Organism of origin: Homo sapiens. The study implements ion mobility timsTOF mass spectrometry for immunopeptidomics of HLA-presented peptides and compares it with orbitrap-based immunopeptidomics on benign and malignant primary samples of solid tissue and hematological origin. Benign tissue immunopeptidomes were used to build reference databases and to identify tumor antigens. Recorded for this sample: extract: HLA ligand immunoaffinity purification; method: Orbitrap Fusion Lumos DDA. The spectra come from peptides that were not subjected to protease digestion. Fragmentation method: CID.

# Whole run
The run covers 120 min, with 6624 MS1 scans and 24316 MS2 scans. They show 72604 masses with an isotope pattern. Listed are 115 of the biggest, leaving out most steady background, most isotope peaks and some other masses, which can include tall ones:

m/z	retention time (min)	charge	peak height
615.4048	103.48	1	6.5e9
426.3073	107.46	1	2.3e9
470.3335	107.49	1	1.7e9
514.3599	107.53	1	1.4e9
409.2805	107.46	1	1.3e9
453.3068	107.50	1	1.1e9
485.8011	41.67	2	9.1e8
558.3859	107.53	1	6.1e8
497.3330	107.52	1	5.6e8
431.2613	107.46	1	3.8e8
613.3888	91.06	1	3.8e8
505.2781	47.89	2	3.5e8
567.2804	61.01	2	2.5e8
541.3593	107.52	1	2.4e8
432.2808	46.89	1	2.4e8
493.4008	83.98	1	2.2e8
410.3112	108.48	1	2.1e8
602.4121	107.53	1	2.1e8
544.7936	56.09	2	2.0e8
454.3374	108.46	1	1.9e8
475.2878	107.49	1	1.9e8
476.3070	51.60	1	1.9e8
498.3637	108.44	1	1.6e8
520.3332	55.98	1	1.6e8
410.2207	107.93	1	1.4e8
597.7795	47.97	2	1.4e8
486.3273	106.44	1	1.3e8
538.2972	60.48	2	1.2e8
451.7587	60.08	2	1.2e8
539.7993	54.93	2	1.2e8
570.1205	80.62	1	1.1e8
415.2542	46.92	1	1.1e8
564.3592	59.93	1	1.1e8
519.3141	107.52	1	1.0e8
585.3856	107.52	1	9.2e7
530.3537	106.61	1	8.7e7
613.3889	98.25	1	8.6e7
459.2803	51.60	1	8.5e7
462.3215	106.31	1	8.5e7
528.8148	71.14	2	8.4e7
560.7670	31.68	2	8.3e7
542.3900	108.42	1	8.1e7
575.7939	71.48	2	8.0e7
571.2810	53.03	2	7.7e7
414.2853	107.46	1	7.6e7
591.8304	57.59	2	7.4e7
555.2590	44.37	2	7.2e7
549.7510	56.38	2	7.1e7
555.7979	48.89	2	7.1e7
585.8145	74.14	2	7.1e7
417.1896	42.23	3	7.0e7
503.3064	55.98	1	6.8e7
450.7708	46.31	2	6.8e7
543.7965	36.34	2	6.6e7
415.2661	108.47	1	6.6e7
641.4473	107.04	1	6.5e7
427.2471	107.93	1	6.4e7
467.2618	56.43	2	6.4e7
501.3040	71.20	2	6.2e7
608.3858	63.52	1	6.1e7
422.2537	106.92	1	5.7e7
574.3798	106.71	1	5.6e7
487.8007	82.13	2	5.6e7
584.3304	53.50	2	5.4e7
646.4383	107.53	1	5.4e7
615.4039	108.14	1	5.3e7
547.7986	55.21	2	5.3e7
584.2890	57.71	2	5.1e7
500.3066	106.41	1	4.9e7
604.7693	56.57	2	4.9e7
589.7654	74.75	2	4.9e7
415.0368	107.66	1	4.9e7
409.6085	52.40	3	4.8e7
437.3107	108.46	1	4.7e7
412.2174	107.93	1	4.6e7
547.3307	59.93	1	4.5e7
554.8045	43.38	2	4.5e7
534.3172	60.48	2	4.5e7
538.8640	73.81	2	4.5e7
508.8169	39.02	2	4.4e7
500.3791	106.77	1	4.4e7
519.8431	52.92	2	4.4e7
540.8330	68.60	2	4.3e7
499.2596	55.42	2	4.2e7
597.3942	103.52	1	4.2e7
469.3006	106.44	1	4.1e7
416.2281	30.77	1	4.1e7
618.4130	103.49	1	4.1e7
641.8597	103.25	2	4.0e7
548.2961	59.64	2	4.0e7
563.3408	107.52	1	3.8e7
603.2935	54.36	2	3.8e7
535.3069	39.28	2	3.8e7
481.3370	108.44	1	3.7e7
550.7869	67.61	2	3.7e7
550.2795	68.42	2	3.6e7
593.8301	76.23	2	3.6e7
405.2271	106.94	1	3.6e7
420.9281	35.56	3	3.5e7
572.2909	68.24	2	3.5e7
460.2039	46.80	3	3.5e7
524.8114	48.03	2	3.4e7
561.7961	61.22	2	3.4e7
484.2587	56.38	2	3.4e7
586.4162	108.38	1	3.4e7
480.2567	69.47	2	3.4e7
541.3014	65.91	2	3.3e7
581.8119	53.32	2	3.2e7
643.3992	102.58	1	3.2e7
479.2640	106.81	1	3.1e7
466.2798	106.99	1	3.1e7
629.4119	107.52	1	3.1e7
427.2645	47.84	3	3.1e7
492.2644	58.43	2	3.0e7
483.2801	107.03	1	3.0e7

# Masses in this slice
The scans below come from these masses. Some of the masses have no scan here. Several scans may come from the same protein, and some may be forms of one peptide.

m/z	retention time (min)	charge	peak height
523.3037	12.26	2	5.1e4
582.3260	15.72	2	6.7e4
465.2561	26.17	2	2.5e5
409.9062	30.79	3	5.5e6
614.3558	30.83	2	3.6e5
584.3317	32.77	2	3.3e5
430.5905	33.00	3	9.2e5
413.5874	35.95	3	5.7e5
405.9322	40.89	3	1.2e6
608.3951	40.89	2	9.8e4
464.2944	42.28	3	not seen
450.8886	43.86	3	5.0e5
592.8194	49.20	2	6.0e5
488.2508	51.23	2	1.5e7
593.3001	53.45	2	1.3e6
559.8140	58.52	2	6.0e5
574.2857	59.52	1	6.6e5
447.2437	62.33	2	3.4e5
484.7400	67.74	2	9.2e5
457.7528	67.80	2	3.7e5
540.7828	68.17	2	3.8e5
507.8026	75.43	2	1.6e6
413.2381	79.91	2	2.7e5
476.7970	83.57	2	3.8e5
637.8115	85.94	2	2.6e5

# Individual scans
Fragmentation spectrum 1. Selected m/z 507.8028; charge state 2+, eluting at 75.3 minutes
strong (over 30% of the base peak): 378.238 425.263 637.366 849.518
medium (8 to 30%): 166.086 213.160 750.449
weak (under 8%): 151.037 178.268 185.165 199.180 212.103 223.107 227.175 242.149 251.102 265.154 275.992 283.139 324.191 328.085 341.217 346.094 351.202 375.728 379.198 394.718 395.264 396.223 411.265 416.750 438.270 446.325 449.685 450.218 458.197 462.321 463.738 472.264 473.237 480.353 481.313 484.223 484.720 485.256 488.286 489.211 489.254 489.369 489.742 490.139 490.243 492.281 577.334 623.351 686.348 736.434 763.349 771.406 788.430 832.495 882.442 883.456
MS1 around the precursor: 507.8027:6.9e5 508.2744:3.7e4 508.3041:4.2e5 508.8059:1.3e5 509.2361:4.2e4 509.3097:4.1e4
Best candidate: ILPNAQLVF
Est. probability: 0.99
Next best: none found
Interpreted peaks: 166.086 y1 | 185.165 int LV-CO | 199.180 a2 | 212.103 int PN | 213.160 int LV | 227.175 b2 | 242.149 int QL | 265.154 y2 | 283.139 int PNA | 341.217 int QLV | 378.238 y3 | 396.223 int LPNA | 438.270 b4 | 488.286 y4-H2O | 492.281 b5-NH3 | 577.334 y5 | 623.351 int PNAQLV | 637.366 b6 | 750.449 b7 | 771.406 y7-NH3 | 788.430 y7 | 832.495 b8-NH3 | 849.518 b8

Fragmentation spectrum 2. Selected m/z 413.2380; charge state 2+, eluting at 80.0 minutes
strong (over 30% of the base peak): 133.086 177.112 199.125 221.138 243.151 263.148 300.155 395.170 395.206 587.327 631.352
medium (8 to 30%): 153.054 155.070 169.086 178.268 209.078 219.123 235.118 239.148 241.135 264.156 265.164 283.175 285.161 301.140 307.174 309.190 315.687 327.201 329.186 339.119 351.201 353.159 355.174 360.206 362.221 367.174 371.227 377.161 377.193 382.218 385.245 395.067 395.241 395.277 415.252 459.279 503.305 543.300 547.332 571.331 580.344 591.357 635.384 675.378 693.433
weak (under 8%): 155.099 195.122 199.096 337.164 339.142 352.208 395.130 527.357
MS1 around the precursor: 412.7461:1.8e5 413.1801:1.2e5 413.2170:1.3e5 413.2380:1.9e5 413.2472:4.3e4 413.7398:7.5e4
Best candidate: no reliable match

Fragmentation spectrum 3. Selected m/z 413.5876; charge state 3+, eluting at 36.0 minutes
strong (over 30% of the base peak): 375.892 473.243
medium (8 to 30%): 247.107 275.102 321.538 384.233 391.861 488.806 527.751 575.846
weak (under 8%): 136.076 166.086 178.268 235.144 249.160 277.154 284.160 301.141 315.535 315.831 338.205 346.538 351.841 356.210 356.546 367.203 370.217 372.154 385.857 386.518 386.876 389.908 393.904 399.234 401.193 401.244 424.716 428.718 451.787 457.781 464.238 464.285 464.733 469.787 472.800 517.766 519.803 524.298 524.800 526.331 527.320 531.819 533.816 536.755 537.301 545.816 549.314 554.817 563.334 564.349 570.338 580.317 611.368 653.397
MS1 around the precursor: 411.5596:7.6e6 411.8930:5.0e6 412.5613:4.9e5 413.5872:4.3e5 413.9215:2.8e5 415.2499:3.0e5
Best candidate: APRPPRLRYL
Est. probability: 0.90
Next best: none found
Interpreted peaks: 136.076 imm. Y | 277.154 y2-H2O | 338.205 b6 2+ | 389.908 y9 3+ | 457.781 y7 2+ | 464.285 b8-NH3 2+ | 472.800 b8 2+ | 527.320 y8-NH3 2+ | 545.816 b9-NH3 2+ | 564.349 y4 | 575.846 y9-NH3 2+

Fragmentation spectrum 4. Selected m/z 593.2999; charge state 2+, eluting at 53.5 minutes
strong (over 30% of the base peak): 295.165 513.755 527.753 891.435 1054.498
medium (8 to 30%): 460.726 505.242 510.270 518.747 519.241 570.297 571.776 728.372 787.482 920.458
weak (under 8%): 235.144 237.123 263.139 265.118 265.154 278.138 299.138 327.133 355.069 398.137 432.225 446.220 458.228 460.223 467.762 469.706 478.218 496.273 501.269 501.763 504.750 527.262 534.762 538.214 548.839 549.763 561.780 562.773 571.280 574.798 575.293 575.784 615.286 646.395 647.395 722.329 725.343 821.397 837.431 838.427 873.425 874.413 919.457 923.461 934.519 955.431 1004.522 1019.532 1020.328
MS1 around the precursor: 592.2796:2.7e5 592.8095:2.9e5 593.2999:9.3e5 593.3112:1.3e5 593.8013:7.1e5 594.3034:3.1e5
Best candidate: VYTHNLYYL
Est. probability: 0.99
Next best: none found
Interpreted peaks: 235.144 a2 | 237.123 int YT-CO | 263.139 b2 | 265.118 int YT | 295.165 y2 | 299.138 int YY-CO | 327.133 int YY | 446.220 b7 2+ | 458.228 y3 | 518.747 b8-H2O 2+ | 519.241 b8-NH3 2+ | 527.753 b8 2+ | 534.762 y8-H2O 2+ | 615.286 b5 | 728.372 b6 | 873.425 b7-H2O | 874.413 b7-NH3 | 891.435 b7 | 923.461 y7 | 1054.498 b8

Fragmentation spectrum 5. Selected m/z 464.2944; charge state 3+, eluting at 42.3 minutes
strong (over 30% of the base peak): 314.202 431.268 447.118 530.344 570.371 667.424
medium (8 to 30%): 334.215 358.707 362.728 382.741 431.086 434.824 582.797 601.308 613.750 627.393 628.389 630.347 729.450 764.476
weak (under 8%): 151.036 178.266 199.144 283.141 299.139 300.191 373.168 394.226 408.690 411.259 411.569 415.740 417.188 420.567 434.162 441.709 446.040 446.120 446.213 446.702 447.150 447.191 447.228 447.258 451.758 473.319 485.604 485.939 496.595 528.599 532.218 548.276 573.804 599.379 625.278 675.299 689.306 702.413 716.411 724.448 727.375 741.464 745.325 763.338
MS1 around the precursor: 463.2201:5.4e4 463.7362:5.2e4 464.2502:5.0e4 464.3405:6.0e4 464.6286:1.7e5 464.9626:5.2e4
Best candidate: RIFLPPPPGIRK
Est. probability: 0.90
Next best: none found
Interpreted peaks: 314.202 b5 2+ | 334.215 y6 2+ | 362.728 b6 2+ | 382.741 y7 2+ | 411.259 b7 2+ | 431.268 y8 2+ | 473.319 y4 | 530.344 b4 | 570.371 y5 | 627.393 b5 | 667.424 y6 | 724.448 b6 | 764.476 y7

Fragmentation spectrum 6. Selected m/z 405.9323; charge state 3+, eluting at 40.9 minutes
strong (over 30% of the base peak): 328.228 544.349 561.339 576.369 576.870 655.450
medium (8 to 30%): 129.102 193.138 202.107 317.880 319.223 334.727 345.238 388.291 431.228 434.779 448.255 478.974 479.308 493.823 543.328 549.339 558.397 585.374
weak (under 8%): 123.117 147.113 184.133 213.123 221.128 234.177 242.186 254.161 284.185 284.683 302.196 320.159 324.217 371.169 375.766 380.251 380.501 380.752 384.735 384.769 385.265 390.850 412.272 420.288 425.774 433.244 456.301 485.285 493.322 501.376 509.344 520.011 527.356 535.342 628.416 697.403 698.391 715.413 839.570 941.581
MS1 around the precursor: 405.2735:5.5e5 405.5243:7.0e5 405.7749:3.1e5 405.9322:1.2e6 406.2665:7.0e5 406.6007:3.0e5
Best candidate: KTFALPGIIKK
Est. probability: 0.99
Next best: none found
Interpreted peaks: 129.102 y1-H2O | 147.113 y1 | 213.123 b2-NH3 | 242.186 int IK | 320.159 int TFA | 328.228 y6 2+ | 384.769 y7 2+ | 388.291 y3 | 420.288 y8 2+ | 431.228 b4-NH3 | 433.244 int TFAL | 448.255 b4 | 493.823 y9 2+ | 501.376 y4 | 509.344 int PGIIK | 535.342 b10 2+ | 543.328 b5-H2O | 544.349 y10 2+ | 558.397 y5 | 561.339 b5 | 655.450 y6 | 697.403 b7-H2O | 698.391 b7-NH3 | 715.413 b7 | 839.570 y8 | 941.581 b9

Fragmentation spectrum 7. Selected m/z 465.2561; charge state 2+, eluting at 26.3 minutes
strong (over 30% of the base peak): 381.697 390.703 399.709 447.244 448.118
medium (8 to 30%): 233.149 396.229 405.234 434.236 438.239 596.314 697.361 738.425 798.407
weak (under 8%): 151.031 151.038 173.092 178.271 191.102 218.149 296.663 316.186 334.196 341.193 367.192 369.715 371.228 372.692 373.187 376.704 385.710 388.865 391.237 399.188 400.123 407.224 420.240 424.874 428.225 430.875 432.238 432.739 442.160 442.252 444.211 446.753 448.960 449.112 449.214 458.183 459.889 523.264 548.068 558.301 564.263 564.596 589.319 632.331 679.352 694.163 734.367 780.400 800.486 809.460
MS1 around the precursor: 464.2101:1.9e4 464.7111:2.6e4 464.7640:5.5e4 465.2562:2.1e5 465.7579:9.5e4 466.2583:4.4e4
Best candidate: SPRSPATTL
Est. probability: 0.65
Next best: PRSSPATTL - 0.35
Interpreted peaks for the first candidate: 233.149 y2 | 316.186 y3-H2O | 334.196 y3 | 341.193 b3 | 390.703 b8-H2O 2+ | 399.709 b8 2+ | 405.234 y4 | 428.225 b4 | 589.319 y6 | 596.314 b6 | 679.352 b7-H2O | 697.361 b7 | 780.400 b8-H2O | 798.407 b8

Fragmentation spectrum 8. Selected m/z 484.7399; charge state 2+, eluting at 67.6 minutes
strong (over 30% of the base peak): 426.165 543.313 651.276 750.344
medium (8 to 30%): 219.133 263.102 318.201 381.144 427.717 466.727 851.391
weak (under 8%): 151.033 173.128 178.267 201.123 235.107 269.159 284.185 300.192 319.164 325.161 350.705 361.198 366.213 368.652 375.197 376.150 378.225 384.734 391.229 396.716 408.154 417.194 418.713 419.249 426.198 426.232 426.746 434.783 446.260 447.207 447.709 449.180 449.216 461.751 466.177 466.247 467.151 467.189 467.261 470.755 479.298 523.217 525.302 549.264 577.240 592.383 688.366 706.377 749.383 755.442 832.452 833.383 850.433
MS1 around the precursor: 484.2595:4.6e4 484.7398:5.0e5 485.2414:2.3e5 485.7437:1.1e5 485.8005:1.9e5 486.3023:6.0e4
Best candidate: DFYPGAVTV
Est. probability: 0.99
Next best: none found
Interpreted peaks: 201.123 y2-H2O | 219.133 y2 | 235.107 a2 | 263.102 b2 | 300.192 y3-H2O | 318.201 y3 | 408.154 b3-H2O | 426.165 b3 | 426.232 int PGAVT | 446.260 y5 | 523.217 b4 | 525.302 y6-H2O | 543.313 y6 | 651.276 b6 | 688.366 y7-H2O | 706.377 y7 | 750.344 b7 | 833.383 b8-H2O | 851.391 b8

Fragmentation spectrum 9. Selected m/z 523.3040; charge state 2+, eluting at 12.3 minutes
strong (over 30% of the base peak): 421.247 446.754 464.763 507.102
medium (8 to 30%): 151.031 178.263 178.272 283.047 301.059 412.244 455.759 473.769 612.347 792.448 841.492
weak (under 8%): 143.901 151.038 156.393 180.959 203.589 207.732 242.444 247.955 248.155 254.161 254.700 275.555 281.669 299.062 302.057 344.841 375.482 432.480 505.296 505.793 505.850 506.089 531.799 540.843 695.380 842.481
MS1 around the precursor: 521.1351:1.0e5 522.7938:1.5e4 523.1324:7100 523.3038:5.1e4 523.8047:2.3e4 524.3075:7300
Best candidate: RPKTETKSV
Est. probability: 0.95
Next best: none found
Interpreted peaks: 254.161 b2 | 412.244 b7-H2O 2+ | 421.247 b7 2+ | 455.759 b8-H2O 2+ | 464.763 b8 2+ | 612.347 b5 | 695.380 b6-H2O | 792.448 y7 | 841.492 b7

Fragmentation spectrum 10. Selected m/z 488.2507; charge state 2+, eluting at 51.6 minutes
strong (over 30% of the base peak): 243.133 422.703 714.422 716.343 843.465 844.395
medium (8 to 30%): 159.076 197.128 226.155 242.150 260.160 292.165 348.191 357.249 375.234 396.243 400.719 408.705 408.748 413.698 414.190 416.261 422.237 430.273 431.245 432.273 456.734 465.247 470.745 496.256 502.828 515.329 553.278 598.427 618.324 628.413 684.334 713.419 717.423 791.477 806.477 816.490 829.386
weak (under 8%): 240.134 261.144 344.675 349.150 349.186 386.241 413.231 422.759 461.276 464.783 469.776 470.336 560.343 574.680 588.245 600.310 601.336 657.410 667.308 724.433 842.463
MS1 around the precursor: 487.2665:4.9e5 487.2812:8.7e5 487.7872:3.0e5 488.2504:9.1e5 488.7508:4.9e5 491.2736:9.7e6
Best candidate: KYGFGYQL
Est. probability: 0.99
Next best: none found
Interpreted peaks: 242.150 y2-H2O | 243.133 y2-NH3 | 260.160 y2 | 292.165 b2 | 349.150 int GYQ | 349.186 b3 | 413.698 b7-H2O 2+ | 414.190 b7-NH3 2+ | 422.703 b7 2+ | 496.256 b4 | 553.278 b5 | 667.308 y6-NH3 | 684.334 y6 | 716.343 b6 | 844.395 b7

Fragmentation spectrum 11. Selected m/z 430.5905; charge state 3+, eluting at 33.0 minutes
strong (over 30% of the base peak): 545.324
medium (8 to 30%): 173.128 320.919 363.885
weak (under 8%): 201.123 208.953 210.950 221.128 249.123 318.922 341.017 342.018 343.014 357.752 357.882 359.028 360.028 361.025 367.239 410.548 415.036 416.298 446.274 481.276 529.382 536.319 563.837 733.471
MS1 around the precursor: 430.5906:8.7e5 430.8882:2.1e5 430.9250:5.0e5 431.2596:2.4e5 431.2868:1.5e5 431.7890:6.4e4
Best candidate: SLPTEKFAIRK
Est. probability: 0.90
Next best: none found
Interpreted peaks: 173.128 a2 | 201.123 b2 | 363.885 y9 3+ | 416.298 y3 | 446.274 y7 2+ | 536.319 y9-H2O 2+ | 545.324 y9 2+

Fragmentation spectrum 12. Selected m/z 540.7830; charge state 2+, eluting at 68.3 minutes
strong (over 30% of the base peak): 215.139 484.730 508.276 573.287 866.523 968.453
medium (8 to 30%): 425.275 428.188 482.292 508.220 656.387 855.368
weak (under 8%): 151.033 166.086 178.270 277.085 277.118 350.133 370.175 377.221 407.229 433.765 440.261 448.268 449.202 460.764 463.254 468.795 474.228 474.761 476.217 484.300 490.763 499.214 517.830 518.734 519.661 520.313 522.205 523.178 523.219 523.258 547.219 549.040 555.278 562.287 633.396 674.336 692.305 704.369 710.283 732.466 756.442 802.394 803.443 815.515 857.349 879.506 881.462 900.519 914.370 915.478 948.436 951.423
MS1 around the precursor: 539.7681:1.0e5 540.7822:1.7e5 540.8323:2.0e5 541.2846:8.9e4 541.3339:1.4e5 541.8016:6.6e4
Best candidate: TTQEITQLF
Est. probability: 0.90
Next best: none found
Interpreted peaks: 166.086 y1 | 407.229 y3 | 508.276 y4 | 555.278 b5-H2O | 573.287 b5 | 674.336 b6 | 802.394 b7 | 915.478 b8

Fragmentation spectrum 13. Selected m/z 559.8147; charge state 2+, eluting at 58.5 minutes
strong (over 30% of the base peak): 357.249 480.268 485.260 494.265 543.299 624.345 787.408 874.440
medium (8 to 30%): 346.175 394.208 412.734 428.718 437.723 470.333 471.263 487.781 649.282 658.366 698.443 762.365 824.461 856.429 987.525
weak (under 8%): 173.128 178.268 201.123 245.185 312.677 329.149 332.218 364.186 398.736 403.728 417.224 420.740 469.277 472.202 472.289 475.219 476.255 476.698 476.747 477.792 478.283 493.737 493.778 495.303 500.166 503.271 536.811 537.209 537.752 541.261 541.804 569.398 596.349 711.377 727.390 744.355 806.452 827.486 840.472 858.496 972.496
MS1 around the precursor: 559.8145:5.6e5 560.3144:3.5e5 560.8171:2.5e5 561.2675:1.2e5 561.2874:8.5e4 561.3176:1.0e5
Best candidate: YPRQLESLI
Est. probability: 0.99
Next best: none found
Interpreted peaks: 173.128 int SL-CO | 201.123 int SL | 245.185 y2 | 332.218 y3 | 394.208 b6 2+ | 417.224 b3 | 428.718 b7-H2O 2+ | 437.723 b7 2+ | 469.277 y8-H2O 2+ | 478.283 y8 2+ | 485.260 b8-H2O 2+ | 494.265 b8 2+ | 495.303 int PRQL | 624.345 int PRQLE | 658.366 b5 | 711.377 int PRQLES | 787.408 b6 | 856.429 b7-H2O | 858.496 y7 | 874.440 b7 | 987.525 b8

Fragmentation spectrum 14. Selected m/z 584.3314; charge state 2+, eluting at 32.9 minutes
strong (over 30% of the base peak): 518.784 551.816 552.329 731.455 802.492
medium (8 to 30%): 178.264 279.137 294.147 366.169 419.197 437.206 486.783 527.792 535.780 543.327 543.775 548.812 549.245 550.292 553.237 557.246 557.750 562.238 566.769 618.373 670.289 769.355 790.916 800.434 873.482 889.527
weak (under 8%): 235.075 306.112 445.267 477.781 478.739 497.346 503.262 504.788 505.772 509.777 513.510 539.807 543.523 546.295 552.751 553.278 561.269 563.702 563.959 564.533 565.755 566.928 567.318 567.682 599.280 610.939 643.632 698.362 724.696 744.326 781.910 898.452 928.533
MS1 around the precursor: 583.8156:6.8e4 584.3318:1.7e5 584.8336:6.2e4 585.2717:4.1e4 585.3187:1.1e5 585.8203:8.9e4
Best candidate: APAKHLIASM(ox)L
Est. probability: 0.99
Next best: none found
Interpreted peaks: 279.137 y2 | 306.112 int ASM(ox) | 366.169 y3 | 419.197 y4-H2O | 437.206 y4 | 445.267 b9 2+ | 509.777 b10-H2O 2+ | 518.784 b10 2+ | 539.807 y10-H2O 2+ | 548.812 y10 2+ | 550.292 y5 | 552.329 parent-CH4SO 2+ | 618.373 b6 | 731.455 b7 | 800.434 y7 | 802.492 b8 | 889.527 b9 | 928.533 y8

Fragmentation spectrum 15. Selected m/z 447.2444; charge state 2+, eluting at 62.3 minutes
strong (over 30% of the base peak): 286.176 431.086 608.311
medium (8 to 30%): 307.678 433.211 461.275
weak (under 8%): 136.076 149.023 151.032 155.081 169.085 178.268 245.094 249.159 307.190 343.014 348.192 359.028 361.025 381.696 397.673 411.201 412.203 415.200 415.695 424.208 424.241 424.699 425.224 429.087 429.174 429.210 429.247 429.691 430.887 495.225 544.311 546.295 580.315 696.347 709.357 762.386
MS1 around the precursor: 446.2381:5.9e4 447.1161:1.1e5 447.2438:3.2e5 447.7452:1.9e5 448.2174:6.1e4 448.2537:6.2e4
Best candidate: IAYIM(ox)PGL
Est. probability: 0.99
Next best: none found
Interpreted peaks: 136.076 imm. Y | 155.081 int PG | 245.094 int M(ox)P | 286.176 y3 | 348.192 b3 | 415.200 y4-H2O | 433.211 y4 | 461.275 b4 | 495.225 int AYIM(ox) | 544.311 b5-CH4SO | 546.295 y5 | 580.315 a5 | 608.311 b5 | 709.357 y6 | 762.386 b7

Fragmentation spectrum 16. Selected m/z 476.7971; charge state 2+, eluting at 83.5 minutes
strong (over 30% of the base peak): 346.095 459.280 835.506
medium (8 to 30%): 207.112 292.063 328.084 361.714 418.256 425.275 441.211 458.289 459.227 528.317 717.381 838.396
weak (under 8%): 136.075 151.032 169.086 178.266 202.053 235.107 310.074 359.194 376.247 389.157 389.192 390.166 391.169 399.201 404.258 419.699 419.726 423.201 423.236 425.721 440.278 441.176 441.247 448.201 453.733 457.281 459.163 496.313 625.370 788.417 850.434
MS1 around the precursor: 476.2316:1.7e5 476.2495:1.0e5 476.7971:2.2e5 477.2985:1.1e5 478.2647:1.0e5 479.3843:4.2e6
Best candidate: IPFVAPPLV
Est. probability: 0.99
Next best: none found
Interpreted peaks: 425.275 y4 | 457.281 b4 | 496.313 y5 | 528.317 b5 | 625.370 b6 | 835.506 b8

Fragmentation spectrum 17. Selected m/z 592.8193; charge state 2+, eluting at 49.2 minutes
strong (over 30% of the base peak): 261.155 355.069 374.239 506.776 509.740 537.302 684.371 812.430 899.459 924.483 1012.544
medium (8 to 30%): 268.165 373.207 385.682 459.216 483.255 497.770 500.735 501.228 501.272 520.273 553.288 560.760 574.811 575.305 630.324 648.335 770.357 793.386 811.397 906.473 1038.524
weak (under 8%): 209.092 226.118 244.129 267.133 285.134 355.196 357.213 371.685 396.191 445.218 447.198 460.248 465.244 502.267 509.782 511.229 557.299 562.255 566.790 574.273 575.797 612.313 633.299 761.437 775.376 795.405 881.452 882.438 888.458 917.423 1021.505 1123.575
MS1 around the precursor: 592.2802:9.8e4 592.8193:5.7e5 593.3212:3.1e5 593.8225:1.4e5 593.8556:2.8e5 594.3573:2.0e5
Best candidate: ATLSQFYINK
Est. probability: 0.99
Next best: none found
Interpreted peaks: 244.129 y2-NH3 | 261.155 y2 | 268.165 b3-H2O | 355.196 b4-H2O | 357.213 y3-NH3 | 373.207 b4 | 374.239 y3 | 483.255 b5-H2O | 497.770 y8-H2O 2+ | 506.776 y8 2+ | 520.273 y4-NH3 | 537.302 y4 | 557.299 y9 2+ | 630.324 b6-H2O | 648.335 b6 | 684.371 y5 | 793.386 b7-H2O | 795.405 y6-NH3 | 811.397 b7 | 812.430 y6 | 881.452 y7-H2O | 882.438 y7-NH3 | 899.459 y7 | 906.473 b8-H2O | 924.483 b8 | 1012.544 y8 | 1021.505 b9-NH3 | 1038.524 b9

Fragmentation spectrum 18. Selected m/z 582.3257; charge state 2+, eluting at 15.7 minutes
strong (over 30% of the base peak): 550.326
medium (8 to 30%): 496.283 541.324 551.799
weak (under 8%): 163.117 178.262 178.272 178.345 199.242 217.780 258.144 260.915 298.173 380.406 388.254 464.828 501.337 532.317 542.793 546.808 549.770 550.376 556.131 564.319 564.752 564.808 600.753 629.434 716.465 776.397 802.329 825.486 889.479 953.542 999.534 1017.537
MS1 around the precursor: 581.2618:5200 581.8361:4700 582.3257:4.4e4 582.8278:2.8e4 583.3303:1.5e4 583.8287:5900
Best candidate: ATM(ox)QSKLIQK
Est. probability: 0.99
Next best: none found
Interpreted peaks: 258.144 y2-NH3 | 388.254 y3 | 496.283 y8 2+ | 501.337 y4 | 546.808 y9 2+ | 550.326 parent-CH4SO 2+ | 629.434 y5 | 716.465 y6 | 776.397 b7 | 825.486 b8-CH4SO | 889.479 b8 | 953.542 b9-CH4SO | 999.534 b9-H2O | 1017.537 b9

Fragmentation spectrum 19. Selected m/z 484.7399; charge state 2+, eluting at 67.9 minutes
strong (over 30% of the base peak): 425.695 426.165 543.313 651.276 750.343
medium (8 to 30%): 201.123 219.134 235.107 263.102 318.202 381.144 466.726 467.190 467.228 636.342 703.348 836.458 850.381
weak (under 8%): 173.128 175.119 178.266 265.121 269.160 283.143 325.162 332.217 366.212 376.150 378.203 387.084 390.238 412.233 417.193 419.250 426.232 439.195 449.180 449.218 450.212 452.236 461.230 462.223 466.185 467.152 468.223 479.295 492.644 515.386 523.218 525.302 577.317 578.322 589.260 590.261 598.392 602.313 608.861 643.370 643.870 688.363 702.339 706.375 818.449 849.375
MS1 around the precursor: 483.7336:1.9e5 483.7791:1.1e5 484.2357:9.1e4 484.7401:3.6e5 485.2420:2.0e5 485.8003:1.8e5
The same precursor as scan 8 and at about the same time. The peaks in common include scan 8's b3, b4, b6, b7, y2, y3, y6 and y7.
Best candidate: DFYPGAVTV
Est. probability: 0.99
Next best: none found
Interpreted peaks: 201.123 y2-H2O | 219.134 y2 | 235.107 a2 | 263.102 b2 | 318.202 y3 | 426.165 b3 | 426.232 int PGAVT | 523.218 b4 | 525.302 y6-H2O | 543.313 y6 | 651.276 b6 | 688.363 y7-H2O | 706.375 y7 | 750.343 b7
Likely interfering peptide: IYITGSSII (2+), giving 332.217 y3 | 390.238 b3 | 419.250 y4 | 577.317 y6

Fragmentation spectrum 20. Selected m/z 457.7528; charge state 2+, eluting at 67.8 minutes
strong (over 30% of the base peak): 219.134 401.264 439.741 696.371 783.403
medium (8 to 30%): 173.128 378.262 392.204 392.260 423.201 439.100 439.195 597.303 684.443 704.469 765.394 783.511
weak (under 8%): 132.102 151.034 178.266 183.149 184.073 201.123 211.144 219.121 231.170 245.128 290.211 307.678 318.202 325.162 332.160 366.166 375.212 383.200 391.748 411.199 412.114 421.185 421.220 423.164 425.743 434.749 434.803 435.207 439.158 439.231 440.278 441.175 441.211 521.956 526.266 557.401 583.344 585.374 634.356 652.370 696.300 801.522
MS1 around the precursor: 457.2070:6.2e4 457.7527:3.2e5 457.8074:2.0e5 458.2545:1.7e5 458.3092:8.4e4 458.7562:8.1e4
Best candidate: FPSPPAVSI
Est. probability: 0.99
Next best: none found
Interpreted peaks: 132.102 y1 | 201.123 y2-H2O | 219.134 y2 | 245.128 b2 | 318.202 y3 | 332.160 b3 | 411.199 b4-H2O | 526.266 b5 | 583.344 y6 | 597.303 b6 | 652.370 y7-H2O | 696.371 b7 | 765.394 b8-H2O | 783.403 b8
Likely interfering peptide: LPFKVVVI (2+), giving 211.144 b2 | 231.170 y2 | 557.401 y5 | 585.374 b5 | 684.443 b6 | 704.469 y6 | 783.511 b7 | 801.522 y7

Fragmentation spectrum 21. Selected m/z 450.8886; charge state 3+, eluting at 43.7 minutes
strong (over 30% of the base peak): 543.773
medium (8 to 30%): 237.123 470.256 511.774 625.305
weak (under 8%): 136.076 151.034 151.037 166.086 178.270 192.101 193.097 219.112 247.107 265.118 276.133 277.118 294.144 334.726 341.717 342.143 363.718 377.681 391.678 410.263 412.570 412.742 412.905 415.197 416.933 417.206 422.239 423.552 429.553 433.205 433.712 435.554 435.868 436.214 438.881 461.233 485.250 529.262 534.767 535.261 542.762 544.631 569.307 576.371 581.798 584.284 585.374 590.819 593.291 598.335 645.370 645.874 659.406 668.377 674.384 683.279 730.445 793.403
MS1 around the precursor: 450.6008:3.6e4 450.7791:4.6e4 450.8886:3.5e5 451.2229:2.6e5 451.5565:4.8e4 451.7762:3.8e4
Best candidate: TYM(ox)DRVFKQF
Est. probability: 0.99
Next best: none found
Interpreted peaks: 136.076 imm. Y | 166.086 y1 | 237.123 a2 | 247.107 b2-H2O | 265.118 b2 | 276.133 y2-H2O | 277.118 y2-NH3 | 294.144 y2 | 342.143 b5 2+ | 391.678 b6 2+ | 412.742 y6 2+ | 417.206 y9 3+ | 422.239 y3 | 429.553 parent-CH4SO 3+ | 470.256 y7 2+ | 511.774 y8-CH4SO 2+ | 529.262 b8 2+ | 534.767 y8-H2O 2+ | 535.261 y8-NH3 2+ | 543.773 y8 2+ | 569.307 y4 | 584.284 b9-H2O 2+ | 593.291 b9 2+ | 625.305 y9 2+ | 668.377 y5 | 683.279 b5

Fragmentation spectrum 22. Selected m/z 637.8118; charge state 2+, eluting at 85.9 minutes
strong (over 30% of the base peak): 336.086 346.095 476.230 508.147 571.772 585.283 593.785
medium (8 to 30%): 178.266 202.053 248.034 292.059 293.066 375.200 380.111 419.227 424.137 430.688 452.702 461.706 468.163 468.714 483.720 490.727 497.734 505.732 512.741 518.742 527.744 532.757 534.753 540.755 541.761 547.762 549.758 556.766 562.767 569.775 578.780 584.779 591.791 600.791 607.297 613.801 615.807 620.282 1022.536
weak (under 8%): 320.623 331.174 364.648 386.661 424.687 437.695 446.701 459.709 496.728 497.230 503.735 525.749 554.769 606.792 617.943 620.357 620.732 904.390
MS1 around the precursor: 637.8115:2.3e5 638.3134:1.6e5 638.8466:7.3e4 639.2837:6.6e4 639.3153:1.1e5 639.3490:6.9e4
Best candidate: unidentified

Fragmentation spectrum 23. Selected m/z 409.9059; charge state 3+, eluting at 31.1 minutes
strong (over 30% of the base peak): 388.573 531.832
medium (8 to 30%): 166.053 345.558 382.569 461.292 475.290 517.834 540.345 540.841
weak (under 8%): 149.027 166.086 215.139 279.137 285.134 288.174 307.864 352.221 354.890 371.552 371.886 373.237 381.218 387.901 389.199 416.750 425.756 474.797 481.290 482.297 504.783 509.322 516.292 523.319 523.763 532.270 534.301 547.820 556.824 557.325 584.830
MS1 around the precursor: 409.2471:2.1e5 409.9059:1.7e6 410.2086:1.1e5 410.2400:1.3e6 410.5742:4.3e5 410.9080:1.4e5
Best candidate: RYVRKFVLM(ox)
Est. probability: 0.99
Next best: none found
Interpreted peaks: 166.053 y1 | 215.139 y2-CH4SO | 279.137 y2 | 288.174 b4 2+ | 352.221 b5 2+ | 388.573 parent-CH4SO 3+ | 416.750 b6-H2O 2+ | 425.756 b6 2+ | 475.290 b7 2+ | 523.319 b8-NH3 2+ | 531.832 b8 2+ | 557.325 b4-H2O

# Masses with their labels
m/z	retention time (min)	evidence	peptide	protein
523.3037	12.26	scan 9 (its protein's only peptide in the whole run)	RPKTETKSV	GPRASP2 (rests on one peptide)
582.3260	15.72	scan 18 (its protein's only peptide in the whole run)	ATM(ox)QSKLIQK	GRM8 (rests on one peptide)
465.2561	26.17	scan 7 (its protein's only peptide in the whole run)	SPRSPATTL (uncertain)	MUC12, if the peptide is right (rests on one peptide)
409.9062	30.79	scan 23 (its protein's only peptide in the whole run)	RYVRKFVLM(ox)	CHMP2A (rests on one peptide)
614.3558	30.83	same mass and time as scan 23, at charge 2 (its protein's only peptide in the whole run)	RYVRKFVLM(ox)	CHMP2A (rests on one peptide)
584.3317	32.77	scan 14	APAKHLIASM(ox)L	PLK2
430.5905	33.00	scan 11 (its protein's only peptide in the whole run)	SLPTEKFAIRK	TTC39A (rests on one peptide)
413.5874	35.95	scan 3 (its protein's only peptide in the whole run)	APRPPRLRYL	SSH3 (rests on one peptide)
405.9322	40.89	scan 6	KTFALPGIIKK	FCHO2
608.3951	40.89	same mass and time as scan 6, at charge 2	KTFALPGIIKK	FCHO2
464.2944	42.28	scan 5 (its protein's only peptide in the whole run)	RIFLPPPPGIRK	DHX40 (rests on one peptide)
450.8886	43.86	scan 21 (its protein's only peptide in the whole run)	TYM(ox)DRVFKQF	ABHD3 (rests on one peptide)
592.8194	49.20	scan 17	ATLSQFYINK	KIFBP
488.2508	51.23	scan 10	KYGFGYQL	PLK2 (or a close relative)
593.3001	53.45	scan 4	VYTHNLYYL	KIFBP
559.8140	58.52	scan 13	YPRQLESLI	MCM4
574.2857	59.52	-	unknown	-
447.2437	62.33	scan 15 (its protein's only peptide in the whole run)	IAYIM(ox)PGL	HMGXB4 (rests on one peptide)
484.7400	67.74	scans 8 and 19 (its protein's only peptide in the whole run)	DFYPGAVTV	Immunoglobulin lambda-1 light chain (P0DOX8) (or a close relative) (rests on one peptide)
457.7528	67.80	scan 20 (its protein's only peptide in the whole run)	FPSPPAVSI	POGZ (rests on one peptide)
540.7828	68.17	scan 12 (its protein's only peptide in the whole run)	TTQEITQLF	STX16 (rests on one peptide)
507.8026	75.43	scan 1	ILPNAQLVF	FCHO2
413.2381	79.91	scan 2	unknown	-
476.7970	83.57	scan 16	IPFVAPPLV	TMEM69
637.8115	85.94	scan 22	unknown	-

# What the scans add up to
- Scans 1 and 6: 2 peptides of F-BAR domain only protein 2 (FCHO2, Q0JRZ9). These scans cover residues 288-298 and 607-615 of its 810 residues.
- Scans 4 and 17: 2 peptides of KIF-binding protein (KIFBP, Q96EK5). These scans cover residues 206-214 and 254-263 of its 621 residues.
- Scans 10 and 14: 2 peptides of Serine/threonine-protein kinase PLK2 (PLK2, Q9NYY3). These scans cover residues 305-315 and 513-520 of its 685 residues. 1 of the peptides could also come from a close relative.